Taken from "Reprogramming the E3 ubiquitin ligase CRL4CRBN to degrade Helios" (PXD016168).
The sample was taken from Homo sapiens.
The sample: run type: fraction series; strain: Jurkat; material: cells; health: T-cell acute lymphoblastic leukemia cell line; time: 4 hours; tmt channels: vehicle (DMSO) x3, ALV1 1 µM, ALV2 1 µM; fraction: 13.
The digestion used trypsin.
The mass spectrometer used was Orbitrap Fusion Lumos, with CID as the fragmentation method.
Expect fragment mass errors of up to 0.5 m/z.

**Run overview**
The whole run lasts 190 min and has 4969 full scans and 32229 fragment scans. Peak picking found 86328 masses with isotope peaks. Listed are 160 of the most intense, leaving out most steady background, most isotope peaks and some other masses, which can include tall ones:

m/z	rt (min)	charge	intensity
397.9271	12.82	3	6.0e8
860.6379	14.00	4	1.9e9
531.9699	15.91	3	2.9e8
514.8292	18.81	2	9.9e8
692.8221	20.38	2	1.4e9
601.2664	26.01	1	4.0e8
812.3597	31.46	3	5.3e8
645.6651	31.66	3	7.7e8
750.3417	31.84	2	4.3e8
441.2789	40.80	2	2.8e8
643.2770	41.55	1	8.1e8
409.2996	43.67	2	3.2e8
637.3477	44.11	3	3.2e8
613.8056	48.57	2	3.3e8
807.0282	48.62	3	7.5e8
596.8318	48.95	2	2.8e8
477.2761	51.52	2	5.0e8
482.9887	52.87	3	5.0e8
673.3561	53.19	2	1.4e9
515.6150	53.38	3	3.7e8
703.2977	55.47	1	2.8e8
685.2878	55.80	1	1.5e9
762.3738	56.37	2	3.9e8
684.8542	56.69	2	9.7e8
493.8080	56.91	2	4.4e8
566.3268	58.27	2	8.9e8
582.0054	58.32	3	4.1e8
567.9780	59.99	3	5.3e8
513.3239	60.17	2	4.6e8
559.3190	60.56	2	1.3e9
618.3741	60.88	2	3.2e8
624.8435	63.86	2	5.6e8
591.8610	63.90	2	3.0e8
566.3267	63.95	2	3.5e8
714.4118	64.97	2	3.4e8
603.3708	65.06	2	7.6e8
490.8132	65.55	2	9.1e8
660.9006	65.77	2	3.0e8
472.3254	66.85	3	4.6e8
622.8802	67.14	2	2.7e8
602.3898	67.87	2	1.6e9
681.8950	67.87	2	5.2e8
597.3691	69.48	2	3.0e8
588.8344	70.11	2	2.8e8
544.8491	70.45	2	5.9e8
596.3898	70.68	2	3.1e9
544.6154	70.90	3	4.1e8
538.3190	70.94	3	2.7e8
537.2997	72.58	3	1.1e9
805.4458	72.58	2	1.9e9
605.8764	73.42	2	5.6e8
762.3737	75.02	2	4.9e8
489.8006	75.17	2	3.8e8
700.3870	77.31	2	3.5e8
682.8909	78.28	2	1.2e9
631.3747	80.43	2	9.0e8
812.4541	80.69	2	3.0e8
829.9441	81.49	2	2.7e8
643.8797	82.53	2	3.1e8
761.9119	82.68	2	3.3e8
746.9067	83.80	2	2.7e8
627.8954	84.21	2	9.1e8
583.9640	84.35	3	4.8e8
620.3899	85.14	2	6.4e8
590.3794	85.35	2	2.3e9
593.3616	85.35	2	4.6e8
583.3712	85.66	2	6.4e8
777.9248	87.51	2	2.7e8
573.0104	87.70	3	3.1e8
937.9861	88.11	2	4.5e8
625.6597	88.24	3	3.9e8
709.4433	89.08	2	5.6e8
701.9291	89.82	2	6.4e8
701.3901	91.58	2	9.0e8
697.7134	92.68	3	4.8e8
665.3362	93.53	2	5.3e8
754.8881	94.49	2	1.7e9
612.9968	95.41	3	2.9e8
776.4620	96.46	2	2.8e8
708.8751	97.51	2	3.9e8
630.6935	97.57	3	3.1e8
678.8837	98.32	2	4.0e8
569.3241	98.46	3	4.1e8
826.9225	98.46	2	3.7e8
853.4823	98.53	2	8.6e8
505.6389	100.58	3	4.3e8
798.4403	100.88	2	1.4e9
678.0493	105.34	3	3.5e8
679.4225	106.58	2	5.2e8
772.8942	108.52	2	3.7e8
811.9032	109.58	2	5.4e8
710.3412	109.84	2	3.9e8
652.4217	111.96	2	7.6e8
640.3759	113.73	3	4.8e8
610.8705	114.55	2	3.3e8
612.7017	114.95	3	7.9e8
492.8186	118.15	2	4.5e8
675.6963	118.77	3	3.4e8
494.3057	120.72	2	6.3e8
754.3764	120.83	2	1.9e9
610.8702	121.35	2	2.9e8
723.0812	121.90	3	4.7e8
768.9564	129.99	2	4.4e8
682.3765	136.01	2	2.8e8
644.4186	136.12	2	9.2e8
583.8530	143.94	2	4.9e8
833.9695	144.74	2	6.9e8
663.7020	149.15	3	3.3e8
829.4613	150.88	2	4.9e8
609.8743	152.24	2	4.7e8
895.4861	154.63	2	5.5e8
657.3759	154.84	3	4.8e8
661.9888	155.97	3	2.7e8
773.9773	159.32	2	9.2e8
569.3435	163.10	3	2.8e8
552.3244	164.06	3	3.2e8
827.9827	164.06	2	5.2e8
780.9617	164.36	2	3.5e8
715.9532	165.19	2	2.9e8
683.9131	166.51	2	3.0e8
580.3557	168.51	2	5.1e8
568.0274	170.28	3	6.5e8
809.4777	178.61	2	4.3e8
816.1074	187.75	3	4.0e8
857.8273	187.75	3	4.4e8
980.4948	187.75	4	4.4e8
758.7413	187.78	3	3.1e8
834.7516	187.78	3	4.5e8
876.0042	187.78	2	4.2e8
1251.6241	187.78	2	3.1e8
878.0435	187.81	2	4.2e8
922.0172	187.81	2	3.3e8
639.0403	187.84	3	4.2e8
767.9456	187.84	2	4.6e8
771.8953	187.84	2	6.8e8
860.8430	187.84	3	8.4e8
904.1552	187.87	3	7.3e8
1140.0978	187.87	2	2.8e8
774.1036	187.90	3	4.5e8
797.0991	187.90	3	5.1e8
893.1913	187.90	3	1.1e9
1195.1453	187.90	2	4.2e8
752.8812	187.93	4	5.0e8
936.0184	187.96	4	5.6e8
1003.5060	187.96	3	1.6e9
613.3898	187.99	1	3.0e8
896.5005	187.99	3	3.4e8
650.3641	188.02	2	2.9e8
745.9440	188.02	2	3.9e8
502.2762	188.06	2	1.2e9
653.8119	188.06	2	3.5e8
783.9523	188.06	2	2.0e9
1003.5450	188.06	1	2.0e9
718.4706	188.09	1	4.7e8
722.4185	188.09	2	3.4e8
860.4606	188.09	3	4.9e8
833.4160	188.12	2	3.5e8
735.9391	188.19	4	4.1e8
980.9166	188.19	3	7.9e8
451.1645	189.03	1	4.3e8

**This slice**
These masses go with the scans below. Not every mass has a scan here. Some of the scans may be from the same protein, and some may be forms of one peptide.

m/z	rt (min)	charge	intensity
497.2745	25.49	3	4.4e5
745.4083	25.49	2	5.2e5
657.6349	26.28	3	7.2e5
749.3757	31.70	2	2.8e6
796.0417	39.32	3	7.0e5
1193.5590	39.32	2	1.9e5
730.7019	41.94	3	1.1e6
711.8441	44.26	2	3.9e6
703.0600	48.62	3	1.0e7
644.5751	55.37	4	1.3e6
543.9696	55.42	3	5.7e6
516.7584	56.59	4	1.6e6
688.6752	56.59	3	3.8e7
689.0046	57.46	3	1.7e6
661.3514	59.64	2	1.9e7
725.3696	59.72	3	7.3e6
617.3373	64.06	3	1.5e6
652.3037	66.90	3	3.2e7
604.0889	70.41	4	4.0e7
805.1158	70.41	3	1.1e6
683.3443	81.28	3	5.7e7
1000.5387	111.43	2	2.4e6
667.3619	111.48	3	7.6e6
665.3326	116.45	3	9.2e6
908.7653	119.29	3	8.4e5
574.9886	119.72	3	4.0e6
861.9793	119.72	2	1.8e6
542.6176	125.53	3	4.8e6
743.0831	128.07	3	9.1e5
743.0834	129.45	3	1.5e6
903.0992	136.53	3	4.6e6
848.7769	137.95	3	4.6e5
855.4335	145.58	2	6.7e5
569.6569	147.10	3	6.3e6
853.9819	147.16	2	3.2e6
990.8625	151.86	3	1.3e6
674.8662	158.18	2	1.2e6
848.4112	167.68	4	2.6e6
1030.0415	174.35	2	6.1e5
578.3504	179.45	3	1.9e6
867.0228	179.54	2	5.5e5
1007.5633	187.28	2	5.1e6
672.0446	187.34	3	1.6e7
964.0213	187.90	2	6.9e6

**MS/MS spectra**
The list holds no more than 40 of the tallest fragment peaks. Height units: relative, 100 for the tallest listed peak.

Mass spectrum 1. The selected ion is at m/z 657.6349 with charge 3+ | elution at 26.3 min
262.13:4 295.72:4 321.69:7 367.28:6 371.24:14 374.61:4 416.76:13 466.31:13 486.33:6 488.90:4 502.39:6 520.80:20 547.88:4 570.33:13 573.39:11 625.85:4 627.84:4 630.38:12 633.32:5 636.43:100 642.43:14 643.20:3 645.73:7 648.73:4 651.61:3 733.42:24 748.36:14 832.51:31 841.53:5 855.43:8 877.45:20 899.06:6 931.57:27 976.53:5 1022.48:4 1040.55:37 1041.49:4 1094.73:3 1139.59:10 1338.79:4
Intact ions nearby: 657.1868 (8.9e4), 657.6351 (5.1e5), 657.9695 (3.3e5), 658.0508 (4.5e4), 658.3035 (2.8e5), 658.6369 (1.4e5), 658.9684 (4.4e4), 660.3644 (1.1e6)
Fragment annotation: 262.13 (y2) | 367.28 (b5++) | 416.76 (b6++) | 466.31 (b7++) | 486.33 (y4) | 502.39 (b3) | 520.80 (y8++) | 547.88 (b8++) | 570.33 (y9++) | 573.39 (b4) | 633.32 (y5) | 733.42 (b5) | 748.36 (y6) | 832.51 (b6) | 855.43 (b13++) | 877.45 (y7) | 899.06 (b14++) | 931.57 (b7) | 1022.48 (y8-H2O) | 1040.55 (y8) | 1041.49 (y8 isotope) | 1094.73 (b8) | 1139.59 (y9) | 1338.79 (b10)
Best match: [+229.1629]-NSAAC[+57.0215]VVYEDM[+15.9949]SHSR (99%)
Protein: T-cell antigen CD7 (CD7, P09564)

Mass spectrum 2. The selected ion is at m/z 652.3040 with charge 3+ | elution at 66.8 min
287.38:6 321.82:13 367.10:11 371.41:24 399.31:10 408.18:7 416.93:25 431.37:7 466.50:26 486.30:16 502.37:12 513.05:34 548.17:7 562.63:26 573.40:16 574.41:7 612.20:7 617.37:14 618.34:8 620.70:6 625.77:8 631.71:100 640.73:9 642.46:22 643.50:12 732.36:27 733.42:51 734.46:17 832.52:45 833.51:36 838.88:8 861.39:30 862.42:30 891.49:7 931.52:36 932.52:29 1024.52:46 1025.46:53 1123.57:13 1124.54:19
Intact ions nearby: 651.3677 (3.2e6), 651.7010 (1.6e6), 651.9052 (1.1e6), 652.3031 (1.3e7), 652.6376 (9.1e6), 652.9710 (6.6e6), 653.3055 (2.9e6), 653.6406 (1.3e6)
Against scan 1, this peptide measures about 15.99 Da lighter. Recurring here: that scan's b4, b5, b6, b6++, b7, b7++, b8++ and y4. Moved by the same mass, divided by the ion's charge: scan 1's y5 to 617.37, y6 to 732.36, y7 to 861.39, y8 to 1024.52, y8++ to 513.05.
Fragment annotation: 287.38 (b4++) | 399.31 (y3) | 416.93 (b6++) | 466.50 (b7++) | 486.30 (y4) | 502.37 (b3) | 513.05 (y8++) | 548.17 (b8++) | 562.63 (y9++) | 573.40 (b4) | 574.41 (b4 isotope) | 617.37 (y5) | 732.36 (y6) | 733.42 (b5) | 734.46 (b5 isotope) | 832.52 (b6) | 861.39 (y7) | 931.52 (b7) | 1024.52 (y8) | 1123.57 (y9)
Best match: [+229.1629]-NSAAC[+57.0215]VVYEDMSHSR (99%)
Protein: T-cell antigen CD7 (CD7, P09564)

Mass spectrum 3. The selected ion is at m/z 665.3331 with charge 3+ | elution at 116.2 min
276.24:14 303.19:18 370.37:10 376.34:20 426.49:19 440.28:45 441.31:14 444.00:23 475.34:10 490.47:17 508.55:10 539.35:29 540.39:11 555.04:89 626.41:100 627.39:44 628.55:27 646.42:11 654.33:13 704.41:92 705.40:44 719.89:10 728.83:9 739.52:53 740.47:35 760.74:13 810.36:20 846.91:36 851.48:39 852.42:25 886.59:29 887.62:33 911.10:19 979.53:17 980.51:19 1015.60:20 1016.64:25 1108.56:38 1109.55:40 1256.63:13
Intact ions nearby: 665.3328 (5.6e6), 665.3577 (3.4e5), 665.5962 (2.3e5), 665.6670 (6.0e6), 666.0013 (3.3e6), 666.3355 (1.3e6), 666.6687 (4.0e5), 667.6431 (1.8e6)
Fragment annotation: 303.19 (y2) | 370.37 (y6++) | 426.49 (b5++) | 440.28 (y3) | 441.31 (y3 isotope) | 444.00 (y7++) | 490.47 (b6++) | 508.55 (y8++) | 539.35 (y4) | 540.39 (y4 isotope) | 555.04 (b7++) | 626.41 (y5) | 627.39 (y5 isotope) | 704.41 (b4) | 705.40 (b4 isotope) | 728.83 (b10++) | 739.52 (y6) | 851.48 (b5) | 852.42 (b5 isotope) | 886.59 (y7) | 979.53 (b6) | 1015.60 (y8) | 1108.56 (b7)
Best match: [+229.1629]-EDTEFQEFLSVHQR (99%)
Protein: Probable RNA-binding protein 19 (RBM19, Q9Y4C8)

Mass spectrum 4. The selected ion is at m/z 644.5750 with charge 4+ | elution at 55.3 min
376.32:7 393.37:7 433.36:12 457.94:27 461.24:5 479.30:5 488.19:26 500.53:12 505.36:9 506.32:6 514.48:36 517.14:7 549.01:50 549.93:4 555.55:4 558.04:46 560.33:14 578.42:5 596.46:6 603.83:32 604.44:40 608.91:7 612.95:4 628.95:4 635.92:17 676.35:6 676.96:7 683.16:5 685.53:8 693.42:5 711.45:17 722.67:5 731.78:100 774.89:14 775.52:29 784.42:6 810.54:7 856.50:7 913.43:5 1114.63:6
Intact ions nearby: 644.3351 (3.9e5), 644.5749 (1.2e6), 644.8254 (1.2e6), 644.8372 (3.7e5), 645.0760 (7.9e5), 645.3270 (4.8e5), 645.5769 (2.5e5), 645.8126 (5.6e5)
Fragment annotation: 393.37 (b5++) | 457.94 (b6++) | 488.19 (y15+++) | 505.36 (b7-H2O++) | 514.48 (b7++) | 555.55 (y11++) | 558.04 (b8++) | 560.33 (y5-NH3) | 603.83 (y12++) | 676.35 (b11-H2O++) | 683.16 (y14++) | 685.53 (b11++) | 731.78 (y15++) | 774.89 (y16++) | 1114.63 (b8)
Best match: [+229.1629]-AHSLM[+15.9949]ELSPSAPPGGSPHLDSSR (90%)
Protein: Stromal interaction molecule 1 (STIM1, Q13586)

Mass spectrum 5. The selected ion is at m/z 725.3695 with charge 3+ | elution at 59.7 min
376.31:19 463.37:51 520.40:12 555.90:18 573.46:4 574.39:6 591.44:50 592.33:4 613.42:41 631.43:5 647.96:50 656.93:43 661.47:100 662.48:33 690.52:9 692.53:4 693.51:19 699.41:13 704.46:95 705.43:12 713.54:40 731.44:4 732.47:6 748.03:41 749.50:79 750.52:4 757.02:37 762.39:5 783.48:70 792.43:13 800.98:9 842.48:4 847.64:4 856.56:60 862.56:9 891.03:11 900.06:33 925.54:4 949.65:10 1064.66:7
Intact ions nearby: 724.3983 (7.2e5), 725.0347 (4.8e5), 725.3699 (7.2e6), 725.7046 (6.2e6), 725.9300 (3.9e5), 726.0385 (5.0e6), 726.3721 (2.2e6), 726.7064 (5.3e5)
Fragment annotation: 376.31 (y1) | 463.37 (y2) | 520.40 (b6++) | 555.90 (b7++) | 573.46 (y3-H2O) | 574.39 (y3-NH3) | 591.44 (y3) | 592.33 (y3 isotope) | 613.42 (b8++ or b3-H2O) | 631.43 (b3) | 647.96 (b9-H2O++) | 656.93 (b9++) | 662.48 (y4) | 704.46 (b10-H2O++) | 713.54 (b10++) | 731.44 (y5-H2O) | 732.47 (y5-NH3) | 748.03 (b11-H2O++) | 749.50 (y5) | 750.52 (y5 isotope) | 757.02 (b11++) | 762.39 (b4) | 783.48 (b12-H2O++) | 792.43 (b12++) | 847.64 (b13-H2O++) | 856.56 (b13++) | 862.56 (y6) | 891.03 (b14-H2O++) | 900.06 (b14++) | 925.54 (b5) | 949.65 (y7) | 1064.66 (y8)
Best match: [+229.1629]-TYHMYNADSISAQSK[+229.1629] (99%)
Protein: SLIT-ROBO Rho GTPase-activating protein 2 (SRGAP2, O75044) (or a close relative)

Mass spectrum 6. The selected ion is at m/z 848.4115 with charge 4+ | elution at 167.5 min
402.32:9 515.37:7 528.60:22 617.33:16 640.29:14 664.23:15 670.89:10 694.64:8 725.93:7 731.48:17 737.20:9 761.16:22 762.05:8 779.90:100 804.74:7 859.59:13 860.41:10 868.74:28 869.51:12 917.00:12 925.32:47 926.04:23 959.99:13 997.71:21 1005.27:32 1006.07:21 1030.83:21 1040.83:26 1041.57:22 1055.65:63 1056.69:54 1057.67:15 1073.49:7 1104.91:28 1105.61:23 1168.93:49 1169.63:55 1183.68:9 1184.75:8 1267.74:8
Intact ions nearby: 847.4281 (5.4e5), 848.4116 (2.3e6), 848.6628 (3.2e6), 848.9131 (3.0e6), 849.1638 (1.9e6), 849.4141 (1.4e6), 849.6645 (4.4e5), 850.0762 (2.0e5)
Fragment annotation: 402.32 (y3) | 515.37 (y4) | 528.60 (y9++) | 731.48 (y6) | 761.16 (b11++) | 804.74 (b12++) | 859.59 (y7) | 868.74 (b13++) | 925.32 (b14++) | 997.71 (b6-H2O) | 1005.27 (b15++) | 1040.83 (b16++) | 1055.65 (y9) | 1056.69 (y9 isotope) | 1104.91 (b17++) | 1168.93 (b18++) | 1183.68 (y10)
Best match: [+229.1629]-FEFQPHMGDMASQLC[+57.0215]AQQPVQSELVQR (90%)
Protein: SLIT-ROBO Rho GTPase-activating protein 2 (SRGAP2, O75044) (or a close relative)

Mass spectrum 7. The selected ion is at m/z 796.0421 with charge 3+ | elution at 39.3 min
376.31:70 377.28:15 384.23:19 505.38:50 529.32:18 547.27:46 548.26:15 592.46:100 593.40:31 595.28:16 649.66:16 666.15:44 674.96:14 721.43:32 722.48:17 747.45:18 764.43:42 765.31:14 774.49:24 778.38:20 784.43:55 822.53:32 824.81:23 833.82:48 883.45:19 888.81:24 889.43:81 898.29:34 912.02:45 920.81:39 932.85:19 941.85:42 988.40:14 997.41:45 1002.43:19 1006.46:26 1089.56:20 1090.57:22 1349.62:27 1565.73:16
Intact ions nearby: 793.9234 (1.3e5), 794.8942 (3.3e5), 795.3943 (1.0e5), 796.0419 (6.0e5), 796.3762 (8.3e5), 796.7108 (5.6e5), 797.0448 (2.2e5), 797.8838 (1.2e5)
Fragment annotation: 376.31 (y1) | 377.28 (y1 isotope) | 384.23 (b5) | 505.38 (y2) | 529.32 (b6-H2O) | 547.27 (b6) | 548.26 (b6 isotope) | 592.46 (y3) | 593.40 (y3 isotope) | 649.66 (y10++) | 666.15 (b15-H2O++) | 674.96 (b15++) | 721.43 (y4) | 722.48 (y4 isotope) | 747.45 (y12-H2O++) | 822.53 (y5) | 833.82 (b18++) | 898.29 (b19++) | 920.81 (y16++) | 941.85 (b20++) | 1002.43 (y17++) | 1089.56 (b12)
Best match: TGGPAYGPSSDVSTASETESEK[+229.1629] (90%)
Protein: RNA-binding protein FXR2 (FXR2, P51116)

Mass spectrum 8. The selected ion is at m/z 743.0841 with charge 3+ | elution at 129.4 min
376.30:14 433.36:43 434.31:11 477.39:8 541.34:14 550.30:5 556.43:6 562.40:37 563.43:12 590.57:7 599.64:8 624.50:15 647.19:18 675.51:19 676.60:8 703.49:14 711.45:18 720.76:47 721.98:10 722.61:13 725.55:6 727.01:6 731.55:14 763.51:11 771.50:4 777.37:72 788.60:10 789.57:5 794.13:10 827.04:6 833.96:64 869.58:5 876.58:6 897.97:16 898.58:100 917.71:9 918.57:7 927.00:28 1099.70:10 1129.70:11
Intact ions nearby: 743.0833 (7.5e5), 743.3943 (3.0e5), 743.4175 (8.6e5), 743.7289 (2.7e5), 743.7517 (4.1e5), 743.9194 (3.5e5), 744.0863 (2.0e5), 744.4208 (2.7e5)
Fragment annotation: no assignments
Best match: no reliable match

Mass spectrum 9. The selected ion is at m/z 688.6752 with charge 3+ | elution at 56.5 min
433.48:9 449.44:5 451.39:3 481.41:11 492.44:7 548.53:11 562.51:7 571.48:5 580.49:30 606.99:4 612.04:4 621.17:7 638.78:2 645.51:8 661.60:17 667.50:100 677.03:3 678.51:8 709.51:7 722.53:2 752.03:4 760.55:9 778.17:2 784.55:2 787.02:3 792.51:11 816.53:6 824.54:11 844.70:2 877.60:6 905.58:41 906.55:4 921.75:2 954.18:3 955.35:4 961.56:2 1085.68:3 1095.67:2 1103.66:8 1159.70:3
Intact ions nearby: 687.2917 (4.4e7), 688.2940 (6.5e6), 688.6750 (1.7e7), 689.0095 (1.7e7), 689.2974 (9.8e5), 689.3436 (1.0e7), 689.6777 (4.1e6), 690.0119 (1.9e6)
Fragment annotation: 433.48 (y2) | 481.41 (y6++) | 492.44 (b2) | 562.51 (y3) | 571.48 (y8-H2O++) | 580.49 (y8++) | 612.04 (b9-H2O++) | 621.17 (b9++) | 678.51 (b10++) | 709.51 (y4) | 722.53 (y11++) | 752.03 (b11++) | 787.02 (y12++) | 792.51 (b5) | 816.53 (b12++) | 824.54 (y5) | 844.70 (y13++) | 877.60 (a6) | 905.58 (b6) | 906.55 (b6 isotope) | 961.56 (y6) | 1085.68 (b8-H2O) | 1103.66 (b8) | 1159.70 (y8)
Best match: [+229.1629]-FDENGLPTHDM[+15.9949]EGK[+229.1629] (99%)
Protein: Cysteine--tRNA ligase, cytoplasmic (CARS1, P49589)

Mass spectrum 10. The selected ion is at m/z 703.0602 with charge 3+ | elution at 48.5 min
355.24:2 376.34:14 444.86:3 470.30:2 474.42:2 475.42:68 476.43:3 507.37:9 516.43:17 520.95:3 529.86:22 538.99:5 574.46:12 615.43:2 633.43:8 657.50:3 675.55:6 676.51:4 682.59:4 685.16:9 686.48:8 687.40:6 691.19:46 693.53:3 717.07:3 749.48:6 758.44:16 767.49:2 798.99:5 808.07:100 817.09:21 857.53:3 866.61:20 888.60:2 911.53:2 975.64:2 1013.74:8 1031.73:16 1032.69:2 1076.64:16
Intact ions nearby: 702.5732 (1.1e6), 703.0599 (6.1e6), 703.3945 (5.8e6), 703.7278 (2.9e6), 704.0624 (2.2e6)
Fragment annotation: 376.34 (y1) | 475.42 (y2) | 476.43 (y2 isotope) | 516.43 (y8++) | 529.86 (b10-H2O++) | 538.99 (b10++) | 574.46 (y3) | 615.43 (b5-H2O) | 633.43 (b5) | 675.55 (y4) | 676.51 (y4 isotope) | 686.48 (b6-H2O) | 693.53 (y12-H2O++) | 717.07 (b14++) | 758.44 (b15-H2O++) | 767.49 (b15++) | 808.07 (b16-H2O++ or y15-H2O++) | 817.09 (y15++ or b16++) | 857.53 (b17-H2O++) | 866.61 (b17++) | 888.60 (b8) | 975.64 (b9) | 1013.74 (y8-H2O) | 1031.73 (y8) | 1032.69 (y8 isotope) | 1076.64 (b10)
Best match: [+229.1629]-ASSASAPSSTPTGTTVVK[+229.1629] (90%)
Protein: Nuclear factor related to kappa-B-binding protein (NFRKB, Q6P4R8)

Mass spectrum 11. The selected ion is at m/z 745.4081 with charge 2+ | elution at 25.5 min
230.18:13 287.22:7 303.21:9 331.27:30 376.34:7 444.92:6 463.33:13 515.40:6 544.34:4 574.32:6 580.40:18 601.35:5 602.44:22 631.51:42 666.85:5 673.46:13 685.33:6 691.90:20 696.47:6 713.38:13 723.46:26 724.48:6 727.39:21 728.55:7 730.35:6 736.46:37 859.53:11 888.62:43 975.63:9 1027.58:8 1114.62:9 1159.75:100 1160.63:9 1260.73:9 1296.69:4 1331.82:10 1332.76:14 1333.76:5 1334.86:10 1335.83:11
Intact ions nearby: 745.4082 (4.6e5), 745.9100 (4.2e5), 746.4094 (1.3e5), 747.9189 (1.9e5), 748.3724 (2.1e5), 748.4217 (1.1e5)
Fragment annotation: 303.21 (a1) | 331.27 (b1) | 376.34 (y1) | 444.92 (y6++) | 463.33 (y2) | 515.40 (b3) | 574.32 (a4) | 580.40 (y9++) | 602.44 (b4) | 631.51 (y4) | 736.46 (precursor-H2O++) | 859.53 (b6) | 888.62 (y6) | 975.63 (y7) | 1027.58 (b8) | 1114.62 (b9) | 1159.75 (y9) | 1160.63 (y9 isotope)
Best match: [+229.1629]-TPSSPC[+57.0215]PASK[+229.1629] (99%)
Protein: Inner centromere protein (INCENP, Q9NQS7)

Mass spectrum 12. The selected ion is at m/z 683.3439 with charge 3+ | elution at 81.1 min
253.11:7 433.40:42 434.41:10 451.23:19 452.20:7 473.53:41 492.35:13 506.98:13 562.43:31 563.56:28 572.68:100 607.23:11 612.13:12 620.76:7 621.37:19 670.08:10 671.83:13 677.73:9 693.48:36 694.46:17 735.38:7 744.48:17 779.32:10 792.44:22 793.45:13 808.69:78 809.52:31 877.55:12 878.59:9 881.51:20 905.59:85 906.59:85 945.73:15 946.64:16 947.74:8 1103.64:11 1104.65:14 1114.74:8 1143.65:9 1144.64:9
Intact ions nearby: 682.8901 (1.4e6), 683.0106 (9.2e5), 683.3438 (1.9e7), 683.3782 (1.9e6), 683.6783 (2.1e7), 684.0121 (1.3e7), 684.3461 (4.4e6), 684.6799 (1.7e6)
Against scan 9, this peptide measures about 15.99 Da lighter. The peaks in common include that scan's b2, b5, b6, b8, b9++, y2 and y3. Moved by the same mass, divided by the ion's charge: that scan's b12++ to 808.69, y4 to 693.48, y6++ to 473.53, y8 to 1143.65, y8++ to 572.68.
Fragment annotation: 433.40 (y2) | 434.41 (y2 isotope) | 473.53 (y6++) | 492.35 (b2) | 562.43 (y3) | 572.68 (y8++) | 612.13 (b9-H2O++) | 620.76 (b9++) | 621.37 (b3) | 677.73 (precursor-H2O+++) | 693.48 (y4) | 694.46 (y4 isotope) | 779.32 (y12++) | 792.44 (b5) | 793.45 (b5 isotope) | 808.69 (b12++) | 877.55 (a6) | 905.59 (b6) | 1103.64 (b8) | 1143.65 (y8)
Best match: [+229.1629]-FDENGLPTHDMEGK[+229.1629] (99%)
Protein: Cysteine--tRNA ligase, cytoplasmic (CARS1, P49589)

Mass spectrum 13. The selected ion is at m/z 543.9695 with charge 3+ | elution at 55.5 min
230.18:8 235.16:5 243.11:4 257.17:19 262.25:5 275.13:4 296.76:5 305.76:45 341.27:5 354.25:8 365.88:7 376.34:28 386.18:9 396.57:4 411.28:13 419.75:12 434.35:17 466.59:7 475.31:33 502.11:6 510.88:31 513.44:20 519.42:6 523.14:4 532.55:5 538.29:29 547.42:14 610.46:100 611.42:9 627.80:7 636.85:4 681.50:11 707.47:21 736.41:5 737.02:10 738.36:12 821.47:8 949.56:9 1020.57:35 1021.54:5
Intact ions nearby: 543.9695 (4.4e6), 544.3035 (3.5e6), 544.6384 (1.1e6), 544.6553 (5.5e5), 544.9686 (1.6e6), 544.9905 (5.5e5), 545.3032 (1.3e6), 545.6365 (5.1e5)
Fragment annotation: 257.17 (y2++) | 305.76 (y3++) | 341.27 (y4++) | 354.25 (b4++) | 376.34 (y1) | 411.28 (b5++) | 434.35 (b2) | 475.31 (b6++) | 510.88 (b7++) | 513.44 (y2) | 519.42 (a3) | 538.29 (precursor-H2O+++) | 547.42 (b3) | 610.46 (y3) | 611.42 (y3 isotope) | 627.80 (b9++) | 681.50 (y4) | 707.47 (b4) | 821.47 (b5) | 949.56 (b6) | 1020.57 (b7) | 1021.54 (b7 isotope)
Best match: [+229.1629]-GFLC[+57.0215]NQAPHK[+229.1629] (99%)
Protein: DNA dC->dU-editing enzyme APOBEC-3G (APOBEC3G, Q9HC16)

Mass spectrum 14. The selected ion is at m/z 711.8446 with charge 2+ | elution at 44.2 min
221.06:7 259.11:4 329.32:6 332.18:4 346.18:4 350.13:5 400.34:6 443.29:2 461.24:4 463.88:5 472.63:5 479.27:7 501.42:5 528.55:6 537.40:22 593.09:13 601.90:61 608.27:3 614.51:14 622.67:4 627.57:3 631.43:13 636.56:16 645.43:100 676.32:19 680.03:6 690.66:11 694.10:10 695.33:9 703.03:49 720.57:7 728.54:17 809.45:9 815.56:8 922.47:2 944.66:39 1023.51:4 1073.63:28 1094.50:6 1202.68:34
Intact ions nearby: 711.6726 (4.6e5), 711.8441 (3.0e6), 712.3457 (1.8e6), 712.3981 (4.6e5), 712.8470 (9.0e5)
Fragment annotation: 221.06 (y2) | 329.32 (b1) | 332.18 (y3-H2O) | 350.13 (y3) | 400.34 (b2) | 461.24 (y4-H2O) | 479.27 (y4) | 501.42 (b3) | 608.27 (y5) | 614.51 (b4) | 695.33 (y6) | 703.03 (precursor-H2O++) | 728.54 (b5) | 809.45 (y7) | 815.56 (b6) | 922.47 (y8) | 944.66 (b7) | 1023.51 (y9) | 1073.63 (b8) | 1094.50 (y10) | 1202.68 (b9)
Best match: [+229.1629]-VATLNSEEESD (99%)
Protein: Vigilin (HDLBP, Q00341)

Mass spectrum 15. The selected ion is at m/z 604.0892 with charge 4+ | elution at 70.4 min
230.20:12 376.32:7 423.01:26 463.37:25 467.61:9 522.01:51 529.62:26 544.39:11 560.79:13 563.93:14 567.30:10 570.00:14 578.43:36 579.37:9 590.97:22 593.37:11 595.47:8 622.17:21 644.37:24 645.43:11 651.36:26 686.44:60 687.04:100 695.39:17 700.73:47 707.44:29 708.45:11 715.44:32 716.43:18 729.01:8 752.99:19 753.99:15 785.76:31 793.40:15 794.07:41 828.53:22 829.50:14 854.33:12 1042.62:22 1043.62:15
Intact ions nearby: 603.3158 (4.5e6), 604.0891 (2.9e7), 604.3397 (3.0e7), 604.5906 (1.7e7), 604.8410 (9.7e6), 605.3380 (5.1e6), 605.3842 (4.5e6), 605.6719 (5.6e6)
Fragment annotation: 376.32 (y1) | 423.01 (y5++) | 463.37 (y2) | 467.61 (y8+++) | 522.01 (y7++) | 529.62 (y9+++) | 567.30 (y10+++) | 570.00 (b11+++) | 578.43 (y3) | 579.37 (y3 isotope) | 590.97 (y11+++) | 644.37 (b4) | 645.43 (b4 isotope) | 651.36 (b13+++) | 686.44 (b8++) | 695.39 (y14+++) | 700.73 (y8++) | 707.44 (y4) | 708.45 (y4 isotope) | 715.44 (b5) | 716.43 (b5 isotope) | 785.76 (b10++) | 793.40 (y9++) | 828.53 (b6) | 829.50 (b6 isotope) | 854.33 (b11++) | 1042.62 (y7) | 1043.62 (y7 isotope)
Best match: [+229.1629]-TPSEALWK[+229.1629]PTHEDSK[+229.1629] (99%)
Protein: General transcription factor 3C polypeptide 4 (GTF3C4, Q9UKN8)

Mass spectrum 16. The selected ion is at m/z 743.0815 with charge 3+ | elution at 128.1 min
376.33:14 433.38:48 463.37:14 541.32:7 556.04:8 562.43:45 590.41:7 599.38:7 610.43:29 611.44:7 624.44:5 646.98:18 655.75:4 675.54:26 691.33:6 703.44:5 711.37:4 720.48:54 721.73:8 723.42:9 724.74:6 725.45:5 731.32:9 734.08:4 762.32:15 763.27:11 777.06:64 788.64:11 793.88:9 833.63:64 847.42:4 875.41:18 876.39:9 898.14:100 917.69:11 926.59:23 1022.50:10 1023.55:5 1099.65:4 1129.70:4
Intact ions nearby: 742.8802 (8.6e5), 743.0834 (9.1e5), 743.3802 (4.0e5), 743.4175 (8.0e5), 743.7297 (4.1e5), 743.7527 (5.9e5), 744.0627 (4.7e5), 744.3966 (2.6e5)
Fragment annotation: 376.33 (y1) | 433.38 (y2) | 463.37 (b7++) | 556.04 (b10++) | 562.43 (y3) | 590.41 (b11-H2O++) | 599.38 (b11++) | 646.98 (b12-H2O++) | 675.54 (y4) | 711.37 (b13-H2O++) | 720.48 (b13++) | 731.32 (y13++) | 777.06 (b14++) | 788.64 (y5) | 833.63 (b15++) | 898.14 (b16++) | 917.69 (y6) | 926.59 (b17++) | 1099.65 (y8-H2O)
Best match: [+229.1629]-VSHVS[+27.9949]TGGGASLELLEGK[+229.1629] (30%); [+229.1629]-VS[+27.9949]HVSTGGGASLELLEGK[+229.1629] (30%); [+229.1629]-VSHVST[+27.9949]GGGASLELLEGK[+229.1629] (20%)
The fragments leave the site open.
Protein: Phosphoglycerate kinase 1 (PGK1, P00558) (or a close relative)

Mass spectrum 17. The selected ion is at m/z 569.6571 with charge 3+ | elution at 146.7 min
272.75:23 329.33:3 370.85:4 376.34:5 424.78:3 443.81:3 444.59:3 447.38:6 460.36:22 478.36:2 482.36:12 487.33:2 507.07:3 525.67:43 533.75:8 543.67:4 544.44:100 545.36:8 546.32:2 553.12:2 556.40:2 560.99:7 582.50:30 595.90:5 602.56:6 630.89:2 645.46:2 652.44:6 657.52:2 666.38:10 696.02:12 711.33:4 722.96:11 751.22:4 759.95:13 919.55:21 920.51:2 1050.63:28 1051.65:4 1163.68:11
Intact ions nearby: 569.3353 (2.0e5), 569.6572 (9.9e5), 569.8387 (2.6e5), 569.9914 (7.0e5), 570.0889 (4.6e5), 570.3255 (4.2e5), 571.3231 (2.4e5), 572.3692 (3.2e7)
Fragment annotation: 272.75 (y3++) | 329.33 (y4++) | 376.34 (y1) | 424.78 (b5++) | 447.38 (y2) | 460.36 (b6++) | 525.67 (b7++) | 544.44 (y3) | 545.36 (y3 isotope) | 582.50 (b8++) | 657.52 (y4) | 666.38 (b10++ or y10-H2O++) | 919.55 (b6) | 920.51 (b6 isotope) | 1050.63 (b7) | 1051.65 (b7 isotope) | 1163.68 (b8)
Best match: [+229.1629]-QVEDFAMIPAK[+229.1629] (99%)
Protein: DNA-directed RNA polymerase III subunit RPC3 (POLR3C, Q9BUI4)

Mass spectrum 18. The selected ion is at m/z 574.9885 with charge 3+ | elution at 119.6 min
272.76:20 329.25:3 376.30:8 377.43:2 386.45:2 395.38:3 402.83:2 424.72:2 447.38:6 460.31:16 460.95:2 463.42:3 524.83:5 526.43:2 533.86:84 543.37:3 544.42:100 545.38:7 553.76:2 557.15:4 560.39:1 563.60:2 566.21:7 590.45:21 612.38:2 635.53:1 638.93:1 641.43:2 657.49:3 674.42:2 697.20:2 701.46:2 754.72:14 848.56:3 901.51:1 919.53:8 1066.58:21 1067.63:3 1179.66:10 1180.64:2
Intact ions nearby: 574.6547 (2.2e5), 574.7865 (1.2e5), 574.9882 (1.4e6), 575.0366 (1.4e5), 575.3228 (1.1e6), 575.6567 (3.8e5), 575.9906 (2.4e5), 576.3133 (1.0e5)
Compared with scan 17, this peptide measures about 15.99 Da heavier. Recurring here: scan 17's b6, b6++, y1, y2, y3, y3++, y4 and y4++. Shifted by that mass, divided by the ion's charge: scan 17's b7 to 1066.58, b7++ to 533.86, b8 to 1179.66, b8++ to 590.45.
Fragment annotation: 272.76 (y3++) | 329.25 (y4++) | 376.30 (y1) | 377.43 (y1 isotope) | 447.38 (y2) | 460.31 (b6++) | 524.83 (b7-H2O++) | 533.86 (b7++) | 544.42 (y3) | 545.38 (y3 isotope) | 590.45 (b8++) | 657.49 (y4) | 701.46 (b4) | 848.56 (b5) | 919.53 (b6) | 1066.58 (b7) | 1067.63 (b7 isotope) | 1179.66 (b8) | 1180.64 (b8 isotope)
Best match: [+229.1629]-QVEDFAM[+15.9949]IPAK[+229.1629] (99%)
Protein: DNA-directed RNA polymerase III subunit RPC3 (POLR3C, Q9BUI4)

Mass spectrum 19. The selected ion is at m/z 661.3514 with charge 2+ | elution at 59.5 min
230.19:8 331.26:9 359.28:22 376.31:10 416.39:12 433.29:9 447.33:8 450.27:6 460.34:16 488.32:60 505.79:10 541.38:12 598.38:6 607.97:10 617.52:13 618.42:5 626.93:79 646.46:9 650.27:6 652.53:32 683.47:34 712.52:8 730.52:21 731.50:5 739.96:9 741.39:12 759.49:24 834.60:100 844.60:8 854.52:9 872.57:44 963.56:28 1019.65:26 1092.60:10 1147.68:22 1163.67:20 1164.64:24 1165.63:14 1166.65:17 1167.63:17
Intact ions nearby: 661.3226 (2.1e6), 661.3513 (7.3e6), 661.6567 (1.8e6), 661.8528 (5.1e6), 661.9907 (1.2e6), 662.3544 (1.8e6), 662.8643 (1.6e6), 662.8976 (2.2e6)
Fragment annotation: 331.26 (a1) | 359.28 (b1) | 433.29 (y3-NH3) | 450.27 (y3) | 460.34 (a2) | 488.32 (b2) | 650.27 (y5) | 652.53 (precursor-H2O++) | 741.39 (b5-H2O) | 759.49 (b5) | 834.60 (y7) | 844.60 (a6) | 854.52 (b6-H2O) | 872.57 (b6) | 963.56 (y8) | 1019.65 (b7) | 1147.68 (b8)
Best match: [+229.1629]-EEPSSIFQR (99%)
Protein: Mediator of RNA polymerase II transcription subunit 6 (MED6, O75586)

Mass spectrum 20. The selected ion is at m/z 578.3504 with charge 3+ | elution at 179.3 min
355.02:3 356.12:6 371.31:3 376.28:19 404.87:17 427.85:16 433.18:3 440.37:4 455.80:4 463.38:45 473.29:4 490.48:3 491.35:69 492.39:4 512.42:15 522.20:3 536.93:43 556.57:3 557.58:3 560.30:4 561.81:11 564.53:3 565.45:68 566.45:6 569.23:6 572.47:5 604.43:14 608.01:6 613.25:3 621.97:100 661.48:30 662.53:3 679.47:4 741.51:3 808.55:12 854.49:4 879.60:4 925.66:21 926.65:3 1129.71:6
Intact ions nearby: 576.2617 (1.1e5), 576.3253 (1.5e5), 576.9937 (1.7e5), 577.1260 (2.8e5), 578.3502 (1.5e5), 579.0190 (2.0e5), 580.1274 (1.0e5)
Fragment annotation: 376.28 (y1) | 404.87 (y5++) | 427.85 (b6++) | 440.37 (y6++) | 463.38 (b7++) | 473.29 (y2-H2O) | 491.35 (y2) | 492.39 (y2 isotope) | 536.93 (b8++) | 565.45 (b9++) | 604.43 (y3) | 621.97 (b10++) | 661.48 (y4) | 662.53 (y4 isotope) | 679.47 (b11++) | 741.51 (b5) | 808.55 (y5) | 854.49 (b6) | 879.60 (y6) | 925.66 (b7) | 926.65 (b7 isotope) | 1129.71 (b9)
Best match: [+229.1629]-GVINQLAFGIDK[+229.1629] (99%)
Protein: Cytoplasmic dynein 2 light intermediate chain 1 (DYNC2LI1, Q8TCX1)

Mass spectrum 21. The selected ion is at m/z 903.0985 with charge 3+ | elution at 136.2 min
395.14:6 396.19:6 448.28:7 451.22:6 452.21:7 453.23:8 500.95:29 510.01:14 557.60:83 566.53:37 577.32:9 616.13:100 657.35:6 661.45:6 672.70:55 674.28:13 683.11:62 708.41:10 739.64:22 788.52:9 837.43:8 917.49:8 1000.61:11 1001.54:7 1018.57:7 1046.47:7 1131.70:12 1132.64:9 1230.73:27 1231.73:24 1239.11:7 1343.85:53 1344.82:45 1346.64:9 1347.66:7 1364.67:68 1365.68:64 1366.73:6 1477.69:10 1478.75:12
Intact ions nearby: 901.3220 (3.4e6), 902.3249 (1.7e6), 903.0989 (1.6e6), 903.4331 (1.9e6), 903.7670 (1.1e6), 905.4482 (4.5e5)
Fragment annotation: 448.28 (y4) | 510.01 (b7++) | 566.53 (b8++) | 577.32 (y5) | 616.13 (b9++) | 672.70 (b10++) | 683.11 (y12++) | 708.41 (y6) | 739.64 (y13++) | 788.52 (b5) | 837.43 (y7) | 917.49 (b6) | 1000.61 (b7-H2O or b16++) | 1018.57 (b7) | 1131.70 (b8) | 1132.64 (b8 isotope) | 1230.73 (b9) | 1231.73 (b9 isotope) | 1343.85 (b10) | 1344.82 (b10 isotope) | 1346.64 (y12-H2O) | 1364.67 (y12) | 1365.68 (y12 isotope) | 1477.69 (y13)
Best match: [+229.1629]-SEEVNETLVIPTEEAEMEESGR (99%)
Protein: TATA element modulatory factor (TMF1, P82094)

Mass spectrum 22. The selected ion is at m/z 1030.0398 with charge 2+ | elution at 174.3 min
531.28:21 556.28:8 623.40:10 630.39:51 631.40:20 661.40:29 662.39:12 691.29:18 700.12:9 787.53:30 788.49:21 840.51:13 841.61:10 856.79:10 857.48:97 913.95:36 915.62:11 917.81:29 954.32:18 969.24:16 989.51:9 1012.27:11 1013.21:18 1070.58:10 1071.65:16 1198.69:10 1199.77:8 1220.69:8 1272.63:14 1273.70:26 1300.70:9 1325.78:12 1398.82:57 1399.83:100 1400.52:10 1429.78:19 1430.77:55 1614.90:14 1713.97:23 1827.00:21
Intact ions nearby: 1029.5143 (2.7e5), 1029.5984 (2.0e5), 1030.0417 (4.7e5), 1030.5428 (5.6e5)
Fragment annotation: 531.28 (b3) | 556.28 (y5-H2O) | 630.39 (b4) | 631.40 (b4 isotope) | 661.40 (y6) | 662.39 (y6 isotope) | 840.51 (b6) | 989.51 (y9) | 1070.58 (b8) | 1198.69 (b9) | 1199.77 (b9 isotope) | 1398.82 (b11) | 1429.78 (y13)
Best match: [+229.1629]-GEDVPLTEQTVSQVLQS (85%)
Protein: Coatomer subunit zeta-1 (COPZ1, P61923)

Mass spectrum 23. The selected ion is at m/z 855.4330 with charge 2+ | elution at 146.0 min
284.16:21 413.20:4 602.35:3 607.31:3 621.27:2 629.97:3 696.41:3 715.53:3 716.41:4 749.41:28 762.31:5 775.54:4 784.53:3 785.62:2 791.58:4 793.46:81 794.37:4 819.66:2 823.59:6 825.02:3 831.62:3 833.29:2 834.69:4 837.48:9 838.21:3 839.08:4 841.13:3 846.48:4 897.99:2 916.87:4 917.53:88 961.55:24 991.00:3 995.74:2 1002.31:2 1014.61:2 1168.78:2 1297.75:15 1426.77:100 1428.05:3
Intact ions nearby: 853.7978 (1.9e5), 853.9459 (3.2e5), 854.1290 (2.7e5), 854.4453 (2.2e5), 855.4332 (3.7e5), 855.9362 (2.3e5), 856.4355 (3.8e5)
Fragment annotation: 284.16 (y3) | 413.20 (y4) | 602.35 (b4) | 696.41 (y7) | 749.41 (b5) | 775.54 (y8-H2O) | 793.46 (y8) | 794.37 (y8 isotope) | 917.53 (b7) | 961.55 (y10) | 1014.61 (b8) | 1168.78 (b10) | 1297.75 (b11) | 1426.77 (b12)
Best match: [+229.1629]-DLSGFPAPPGEEPPA (99%)
Protein: Nuclear factor of activated T-cells, cytoplasmic 4 (NFATC4, Q14934)

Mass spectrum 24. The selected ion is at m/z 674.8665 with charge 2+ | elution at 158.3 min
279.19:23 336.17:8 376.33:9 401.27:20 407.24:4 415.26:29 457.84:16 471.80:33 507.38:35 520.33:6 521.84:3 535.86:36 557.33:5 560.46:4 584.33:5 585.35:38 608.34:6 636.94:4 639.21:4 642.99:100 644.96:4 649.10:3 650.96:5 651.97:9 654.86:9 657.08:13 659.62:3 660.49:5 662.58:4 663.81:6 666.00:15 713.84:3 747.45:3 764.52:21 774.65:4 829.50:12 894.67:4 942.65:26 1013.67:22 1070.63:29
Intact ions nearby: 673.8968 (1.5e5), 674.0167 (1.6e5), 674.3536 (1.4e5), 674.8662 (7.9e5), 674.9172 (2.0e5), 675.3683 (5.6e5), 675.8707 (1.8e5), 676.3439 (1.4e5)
Fragment annotation: 279.19 (y2) | 336.17 (y3) | 407.24 (y4) | 415.26 (b5++) | 471.80 (b6++) | 507.38 (b7++) | 520.33 (y5) | 535.86 (b8++) | 557.33 (a3) | 584.33 (b9++) | 585.35 (b3) | 666.00 (precursor-H2O++) | 764.52 (y7) | 829.50 (b5) | 942.65 (b6) | 1013.67 (b7) | 1070.63 (b8)
Best match: [+229.1629]-AFHPFIAGPY (99%)
Protein: Vigilin (HDLBP, Q00341)

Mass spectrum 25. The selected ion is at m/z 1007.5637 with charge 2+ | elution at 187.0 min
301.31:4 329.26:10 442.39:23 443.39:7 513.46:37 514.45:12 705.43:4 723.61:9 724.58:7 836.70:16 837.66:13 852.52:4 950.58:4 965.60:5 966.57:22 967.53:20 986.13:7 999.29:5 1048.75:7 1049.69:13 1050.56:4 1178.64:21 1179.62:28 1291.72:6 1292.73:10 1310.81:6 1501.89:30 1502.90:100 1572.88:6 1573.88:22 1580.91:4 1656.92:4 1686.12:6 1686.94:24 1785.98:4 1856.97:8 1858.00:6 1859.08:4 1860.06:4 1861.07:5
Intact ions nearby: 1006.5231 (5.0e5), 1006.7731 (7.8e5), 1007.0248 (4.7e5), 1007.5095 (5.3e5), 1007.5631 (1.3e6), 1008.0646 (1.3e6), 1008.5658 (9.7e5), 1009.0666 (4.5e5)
Fragment annotation: 329.26 (b1) | 442.39 (b2) | 443.39 (b2 isotope) | 513.46 (b3) | 514.45 (b3 isotope) | 705.43 (y7) | 723.61 (b5) | 836.70 (b6) | 852.52 (y8) | 966.57 (y9) | 1048.75 (b8) | 1178.64 (y11) | 1291.72 (y12) | 1292.73 (b10-NH3) | 1501.89 (y14) | 1572.88 (y15) | 1686.12 (y16)
Best match: [+229.1629]-VLAPILPDNFSTPTGSR (99%)
Protein: Inner centromere protein (INCENP, Q9NQS7)

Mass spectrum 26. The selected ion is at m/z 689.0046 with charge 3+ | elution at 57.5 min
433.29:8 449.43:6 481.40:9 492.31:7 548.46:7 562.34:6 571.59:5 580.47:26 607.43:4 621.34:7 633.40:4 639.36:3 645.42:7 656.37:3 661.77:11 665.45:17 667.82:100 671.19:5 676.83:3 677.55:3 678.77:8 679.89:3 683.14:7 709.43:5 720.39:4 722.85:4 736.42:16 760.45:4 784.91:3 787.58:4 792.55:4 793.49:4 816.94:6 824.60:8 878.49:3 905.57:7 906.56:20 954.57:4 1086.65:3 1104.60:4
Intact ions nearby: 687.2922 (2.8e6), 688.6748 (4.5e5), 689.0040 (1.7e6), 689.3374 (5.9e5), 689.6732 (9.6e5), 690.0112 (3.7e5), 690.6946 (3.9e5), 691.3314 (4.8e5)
Against scan 9, this peptide measures about 0.99 Da heavier. The peaks in common include scan 9's b2, b12++, y2, y3, y4, y6++, y8++ and y11++.
Fragment annotation: 433.29 (y2) | 481.40 (y6++) | 492.31 (b2) | 562.34 (y3) | 580.47 (y8++) | 665.45 (y10++) | 709.43 (y4) | 722.85 (y11++) | 736.42 (b4) | 787.58 (y12++) | 816.94 (b12++) | 878.49 (a6) | 906.56 (b6) | 1104.60 (b8)
Best match: [+229.1629]-FDEN[+0.9840]GLPTHDM[+15.9949]EGK[+229.1629] (99%)
Protein: Cysteine--tRNA ligase, cytoplasmic (CARS1, P49589)

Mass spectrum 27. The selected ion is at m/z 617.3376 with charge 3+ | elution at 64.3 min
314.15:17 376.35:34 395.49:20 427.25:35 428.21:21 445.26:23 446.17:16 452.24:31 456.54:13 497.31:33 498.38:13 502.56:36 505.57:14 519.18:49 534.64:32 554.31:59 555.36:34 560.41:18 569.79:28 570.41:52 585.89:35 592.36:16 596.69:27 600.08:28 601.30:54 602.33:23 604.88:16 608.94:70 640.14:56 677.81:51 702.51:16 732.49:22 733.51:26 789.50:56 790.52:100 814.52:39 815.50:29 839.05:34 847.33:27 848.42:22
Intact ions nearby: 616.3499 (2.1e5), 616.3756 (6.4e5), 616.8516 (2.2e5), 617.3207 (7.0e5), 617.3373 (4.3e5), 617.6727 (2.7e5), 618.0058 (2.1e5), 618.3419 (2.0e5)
Fragment annotation: 497.31 (y4) | 498.38 (y4 isotope) | 519.18 (y11++) | 534.64 (b9++) | 554.31 (y5) | 569.79 (b10++) | 640.14 (y13++) | 677.81 (b13++) | 814.52 (b6)
Best match: [+229.1629]-AAAEELPVGASAGPQPR (90%)
Protein: Beta-taxilin (TXLNB, Q8N3L3)

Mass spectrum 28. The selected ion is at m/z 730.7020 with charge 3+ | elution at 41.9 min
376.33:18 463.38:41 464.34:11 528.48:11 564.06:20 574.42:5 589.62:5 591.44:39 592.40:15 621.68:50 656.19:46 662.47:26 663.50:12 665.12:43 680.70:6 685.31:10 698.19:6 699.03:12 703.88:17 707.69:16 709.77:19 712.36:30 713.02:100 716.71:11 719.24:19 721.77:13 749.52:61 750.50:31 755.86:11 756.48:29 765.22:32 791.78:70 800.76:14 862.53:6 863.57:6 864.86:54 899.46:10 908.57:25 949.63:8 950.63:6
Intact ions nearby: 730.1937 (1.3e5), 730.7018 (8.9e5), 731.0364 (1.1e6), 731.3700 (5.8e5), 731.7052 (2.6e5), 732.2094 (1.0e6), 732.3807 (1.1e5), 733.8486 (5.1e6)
Compared with scan 5, the neutral mass is about 16.00 Da heavier. Recurring here: that scan's y1, y2, y3, y4, y5, y6 and y7. Shifted by that mass, divided by the ion's charge: that scan's b6++ to 528.48, b7++ to 564.06, b9++ to 665.12, b10++ to 721.77, b11++ to 765.22.
Fragment annotation: 376.33 (y1) | 463.38 (y2) | 464.34 (y2 isotope) | 528.48 (b6++) | 564.06 (b7++) | 574.42 (y3-NH3) | 591.44 (y3) | 592.40 (y3 isotope) | 621.68 (b8++) | 662.47 (y4) | 663.50 (y4 isotope) | 665.12 (b9++) | 712.36 (b10-H2O++) | 721.77 (b10++) | 749.52 (y5) | 750.50 (y5 isotope) | 755.86 (b11-H2O++) | 765.22 (b11++) | 800.76 (b12++) | 862.53 (y6) | 864.86 (b13++) | 949.63 (y7) | 950.63 (y7 isotope)
Best match: [+229.1629]-TYHM[+15.9949]YNADSISAQSK[+229.1629] (99%)
Protein: SLIT-ROBO Rho GTPase-activating protein 2 (SRGAP2, O75044) (or a close relative)

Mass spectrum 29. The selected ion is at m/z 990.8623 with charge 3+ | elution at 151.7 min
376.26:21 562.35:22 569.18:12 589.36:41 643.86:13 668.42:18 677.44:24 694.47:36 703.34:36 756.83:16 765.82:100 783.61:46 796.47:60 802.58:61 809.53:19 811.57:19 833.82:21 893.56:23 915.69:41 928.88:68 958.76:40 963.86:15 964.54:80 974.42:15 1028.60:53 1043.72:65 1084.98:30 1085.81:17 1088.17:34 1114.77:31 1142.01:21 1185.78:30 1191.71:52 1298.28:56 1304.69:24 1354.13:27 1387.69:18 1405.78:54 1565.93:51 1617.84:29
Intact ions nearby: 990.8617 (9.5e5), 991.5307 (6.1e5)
Fragment annotation: 376.26 (y1) | 562.35 (b8-H2O++) | 589.36 (y3) | 643.86 (b9-H2O++) | 668.42 (b4) | 677.44 (y12++) | 703.34 (b10++) | 783.61 (y14++) | 796.47 (b5) | 802.58 (y5) | 809.53 (b12++) | 833.82 (y15++) | 893.56 (b6) | 915.69 (y6) | 928.88 (b15++) | 964.54 (b16++) | 1028.60 (b18++) | 1043.72 (y8) | 1084.98 (b19++) | 1088.17 (y19++) | 1114.77 (y9) | 1142.01 (b20++) | 1185.78 (y10) | 1191.71 (b21++) | 1298.28 (b23++) | 1304.69 (b9) | 1387.69 (b10-H2O) | 1405.78 (b10) | 1565.93 (y14) | 1617.84 (b12)
Best match: [+229.1629]-SHDVQPFTYTPDPAAAGALNVNVK[+229.1629] (99%)
Protein: Nuclear factor of activated T-cells 5 (NFAT5, O94916)

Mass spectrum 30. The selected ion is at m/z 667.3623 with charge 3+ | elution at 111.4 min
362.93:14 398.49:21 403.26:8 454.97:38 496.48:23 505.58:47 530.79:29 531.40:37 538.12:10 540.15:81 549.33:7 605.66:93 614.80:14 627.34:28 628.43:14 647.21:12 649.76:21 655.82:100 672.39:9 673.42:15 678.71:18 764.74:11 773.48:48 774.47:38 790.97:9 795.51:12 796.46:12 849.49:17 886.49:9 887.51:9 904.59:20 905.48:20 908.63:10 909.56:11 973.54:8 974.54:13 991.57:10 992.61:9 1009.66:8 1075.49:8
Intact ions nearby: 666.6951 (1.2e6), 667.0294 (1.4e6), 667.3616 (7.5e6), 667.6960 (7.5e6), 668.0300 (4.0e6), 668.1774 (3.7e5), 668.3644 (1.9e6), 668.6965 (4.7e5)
Fragment annotation: 403.26 (y3) | 454.97 (b8++) | 496.48 (y9++ or b9-H2O++) | 505.58 (b9++) | 540.15 (b10-H2O++) | 605.66 (b11-H2O++) | 614.80 (b11++) | 627.34 (b5) | 628.43 (b5 isotope) | 655.82 (b12-H2O++) | 672.39 (y6) | 773.48 (y7) | 795.51 (b7) | 886.49 (y8-H2O) | 904.59 (y8) | 908.63 (b8) | 974.54 (y9-NH3) | 991.57 (y9) | 1009.66 (b9) | 1075.49 (y10-NH3)
Best match: [+229.1629]-ATPGAPALTSMTPTAVER (90%)
Protein: Protein HIRA (HIRA, P54198)

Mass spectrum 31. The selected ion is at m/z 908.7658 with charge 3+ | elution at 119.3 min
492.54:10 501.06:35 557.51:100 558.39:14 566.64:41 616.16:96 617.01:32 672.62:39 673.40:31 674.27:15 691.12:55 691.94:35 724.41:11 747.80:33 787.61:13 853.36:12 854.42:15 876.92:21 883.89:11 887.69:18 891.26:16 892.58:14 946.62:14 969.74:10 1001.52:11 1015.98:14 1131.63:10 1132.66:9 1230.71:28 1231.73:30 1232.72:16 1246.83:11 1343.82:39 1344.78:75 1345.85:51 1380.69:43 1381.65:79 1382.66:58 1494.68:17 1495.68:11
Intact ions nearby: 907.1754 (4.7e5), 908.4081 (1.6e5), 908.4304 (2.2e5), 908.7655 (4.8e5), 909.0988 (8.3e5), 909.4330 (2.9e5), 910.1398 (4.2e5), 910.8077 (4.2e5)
Fragment annotation: 672.62 (b10++) | 691.12 (y12++) | 724.41 (y6) | 747.80 (y13++) | 853.36 (y7) | 1001.52 (b7-NH3) | 1131.63 (b8) | 1230.71 (b9) | 1246.83 (b20++) | 1343.82 (b10) | 1380.69 (y12)
Best match: [+229.1629]-SEEVNETLVIPTEEAEM[+15.9949]EESGR at M+1 (90%)
Protein: TATA element modulatory factor (TMF1, P82094)

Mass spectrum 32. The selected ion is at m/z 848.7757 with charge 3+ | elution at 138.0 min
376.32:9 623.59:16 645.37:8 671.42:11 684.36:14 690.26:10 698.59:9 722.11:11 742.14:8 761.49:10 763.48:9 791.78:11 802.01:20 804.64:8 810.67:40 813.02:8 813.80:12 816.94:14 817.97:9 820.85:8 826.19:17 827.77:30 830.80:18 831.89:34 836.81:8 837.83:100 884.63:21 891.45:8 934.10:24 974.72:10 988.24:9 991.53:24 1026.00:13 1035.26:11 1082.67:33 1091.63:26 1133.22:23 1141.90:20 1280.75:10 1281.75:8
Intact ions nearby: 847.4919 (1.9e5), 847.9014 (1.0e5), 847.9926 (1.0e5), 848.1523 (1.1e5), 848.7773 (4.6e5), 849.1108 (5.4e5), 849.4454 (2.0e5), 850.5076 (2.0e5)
Fragment annotation: no assignments
Best match: unknown

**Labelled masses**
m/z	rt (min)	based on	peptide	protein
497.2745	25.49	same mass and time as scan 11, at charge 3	[+229.1629]-TPSSPC[+57.0215]PASK[+229.1629]	INCENP
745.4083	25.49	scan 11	[+229.1629]-TPSSPC[+57.0215]PASK[+229.1629]	INCENP
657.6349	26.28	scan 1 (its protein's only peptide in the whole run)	[+229.1629]-NSAAC[+57.0215]VVYEDM[+15.9949]SHSR	CD7 (rests on one peptide)
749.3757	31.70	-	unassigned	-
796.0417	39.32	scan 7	TGGPAYGPSSDVSTASETESEK[+229.1629]	FXR2
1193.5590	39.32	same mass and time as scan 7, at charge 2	TGGPAYGPSSDVSTASETESEK[+229.1629]	FXR2
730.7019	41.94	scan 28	[+229.1629]-TYHM[+15.9949]YNADSISAQSK[+229.1629]	SRGAP2 (or a close relative)
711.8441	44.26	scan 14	[+229.1629]-VATLNSEEESD	HDLBP
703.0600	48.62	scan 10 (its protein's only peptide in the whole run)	[+229.1629]-ASSASAPSSTPTGTTVVK[+229.1629]	NFRKB (rests on one peptide)
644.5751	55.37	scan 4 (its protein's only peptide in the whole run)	[+229.1629]-AHSLM[+15.9949]ELSPSAPPGGSPHLDSSR	STIM1 (rests on one peptide)
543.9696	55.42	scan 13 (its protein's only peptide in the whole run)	[+229.1629]-GFLC[+57.0215]NQAPHK[+229.1629]	APOBEC3G (rests on one peptide)
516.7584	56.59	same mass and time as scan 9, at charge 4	[+229.1629]-FDENGLPTHDM[+15.9949]EGK[+229.1629]	CARS1
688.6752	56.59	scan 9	[+229.1629]-FDENGLPTHDM[+15.9949]EGK[+229.1629]	CARS1
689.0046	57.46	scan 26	[+229.1629]-FDEN[+0.9840]GLPTHDM[+15.9949]EGK[+229.1629]	CARS1
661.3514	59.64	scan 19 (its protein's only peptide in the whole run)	[+229.1629]-EEPSSIFQR	MED6 (rests on one peptide)
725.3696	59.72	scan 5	[+229.1629]-TYHMYNADSISAQSK[+229.1629]	SRGAP2 (or a close relative)
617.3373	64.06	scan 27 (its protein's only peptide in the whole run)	[+229.1629]-AAAEELPVGASAGPQPR	TXLNB (rests on one peptide)
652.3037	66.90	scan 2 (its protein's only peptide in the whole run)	[+229.1629]-NSAAC[+57.0215]VVYEDMSHSR	CD7 (rests on one peptide)
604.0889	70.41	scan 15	[+229.1629]-TPSEALWK[+229.1629]PTHEDSK[+229.1629]	GTF3C4
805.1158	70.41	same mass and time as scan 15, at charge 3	[+229.1629]-TPSEALWK[+229.1629]PTHEDSK[+229.1629]	GTF3C4
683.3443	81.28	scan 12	[+229.1629]-FDENGLPTHDMEGK[+229.1629]	CARS1
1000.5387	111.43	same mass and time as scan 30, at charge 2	[+229.1629]-ATPGAPALTSMTPTAVER	HIRA
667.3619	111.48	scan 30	[+229.1629]-ATPGAPALTSMTPTAVER	HIRA
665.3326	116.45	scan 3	[+229.1629]-EDTEFQEFLSVHQR	RBM19
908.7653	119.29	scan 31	[+229.1629]-SEEVNETLVIPTEEAEM[+15.9949]EESGR at M+1	TMF1
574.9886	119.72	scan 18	[+229.1629]-QVEDFAM[+15.9949]IPAK[+229.1629]	POLR3C
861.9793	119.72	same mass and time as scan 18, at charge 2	[+229.1629]-QVEDFAM[+15.9949]IPAK[+229.1629]	POLR3C
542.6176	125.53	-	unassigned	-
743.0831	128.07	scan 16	[+229.1629]-VSHVS[+27.9949]TGGGASLELLEGK[+229.1629] (site uncertain)	PGK1 (or a close relative)
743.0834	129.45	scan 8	unassigned	-
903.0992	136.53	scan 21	[+229.1629]-SEEVNETLVIPTEEAEMEESGR	TMF1
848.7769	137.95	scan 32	unassigned	-
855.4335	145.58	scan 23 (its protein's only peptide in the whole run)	[+229.1629]-DLSGFPAPPGEEPPA	NFATC4 (rests on one peptide)
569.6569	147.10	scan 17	[+229.1629]-QVEDFAMIPAK[+229.1629]	POLR3C
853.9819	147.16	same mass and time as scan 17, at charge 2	[+229.1629]-QVEDFAMIPAK[+229.1629]	POLR3C
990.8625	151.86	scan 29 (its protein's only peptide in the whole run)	[+229.1629]-SHDVQPFTYTPDPAAAGALNVNVK[+229.1629]	NFAT5 (rests on one peptide)
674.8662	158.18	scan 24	[+229.1629]-AFHPFIAGPY	HDLBP
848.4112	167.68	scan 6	[+229.1629]-FEFQPHMGDMASQLC[+57.0215]AQQPVQSELVQR	SRGAP2 (or a close relative)
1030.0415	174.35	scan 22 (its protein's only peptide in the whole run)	[+229.1629]-GEDVPLTEQTVSQVLQS	COPZ1 (rests on one peptide)
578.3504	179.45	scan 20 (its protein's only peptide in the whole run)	[+229.1629]-GVINQLAFGIDK[+229.1629]	DYNC2LI1 (rests on one peptide)
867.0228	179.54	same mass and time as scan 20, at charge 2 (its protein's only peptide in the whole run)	[+229.1629]-GVINQLAFGIDK[+229.1629]	DYNC2LI1 (rests on one peptide)
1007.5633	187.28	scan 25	[+229.1629]-VLAPILPDNFSTPTGSR	INCENP
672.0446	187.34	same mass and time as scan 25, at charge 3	[+229.1629]-VLAPILPDNFSTPTGSR	INCENP
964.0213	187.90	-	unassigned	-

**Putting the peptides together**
- Scans 5, 6 and 28: 2 peptides of SLIT-ROBO Rho GTPase-activating protein 2 (SRGAP2, O75044). These scans cover residues 166-180 and 343-369 of its 1071 residues. Each could also come from a close relative.
- Scans 11 and 25: 2 peptides of Inner centromere protein (INCENP, Q9NQS7). These scans cover residues 281-297 and 478-487 of its 918 residues.
- Scans 14 and 24: 2 peptides of Vigilin (HDLBP, Q00341). These scans cover residues 26-36 and 232-241 of its 1268 residues.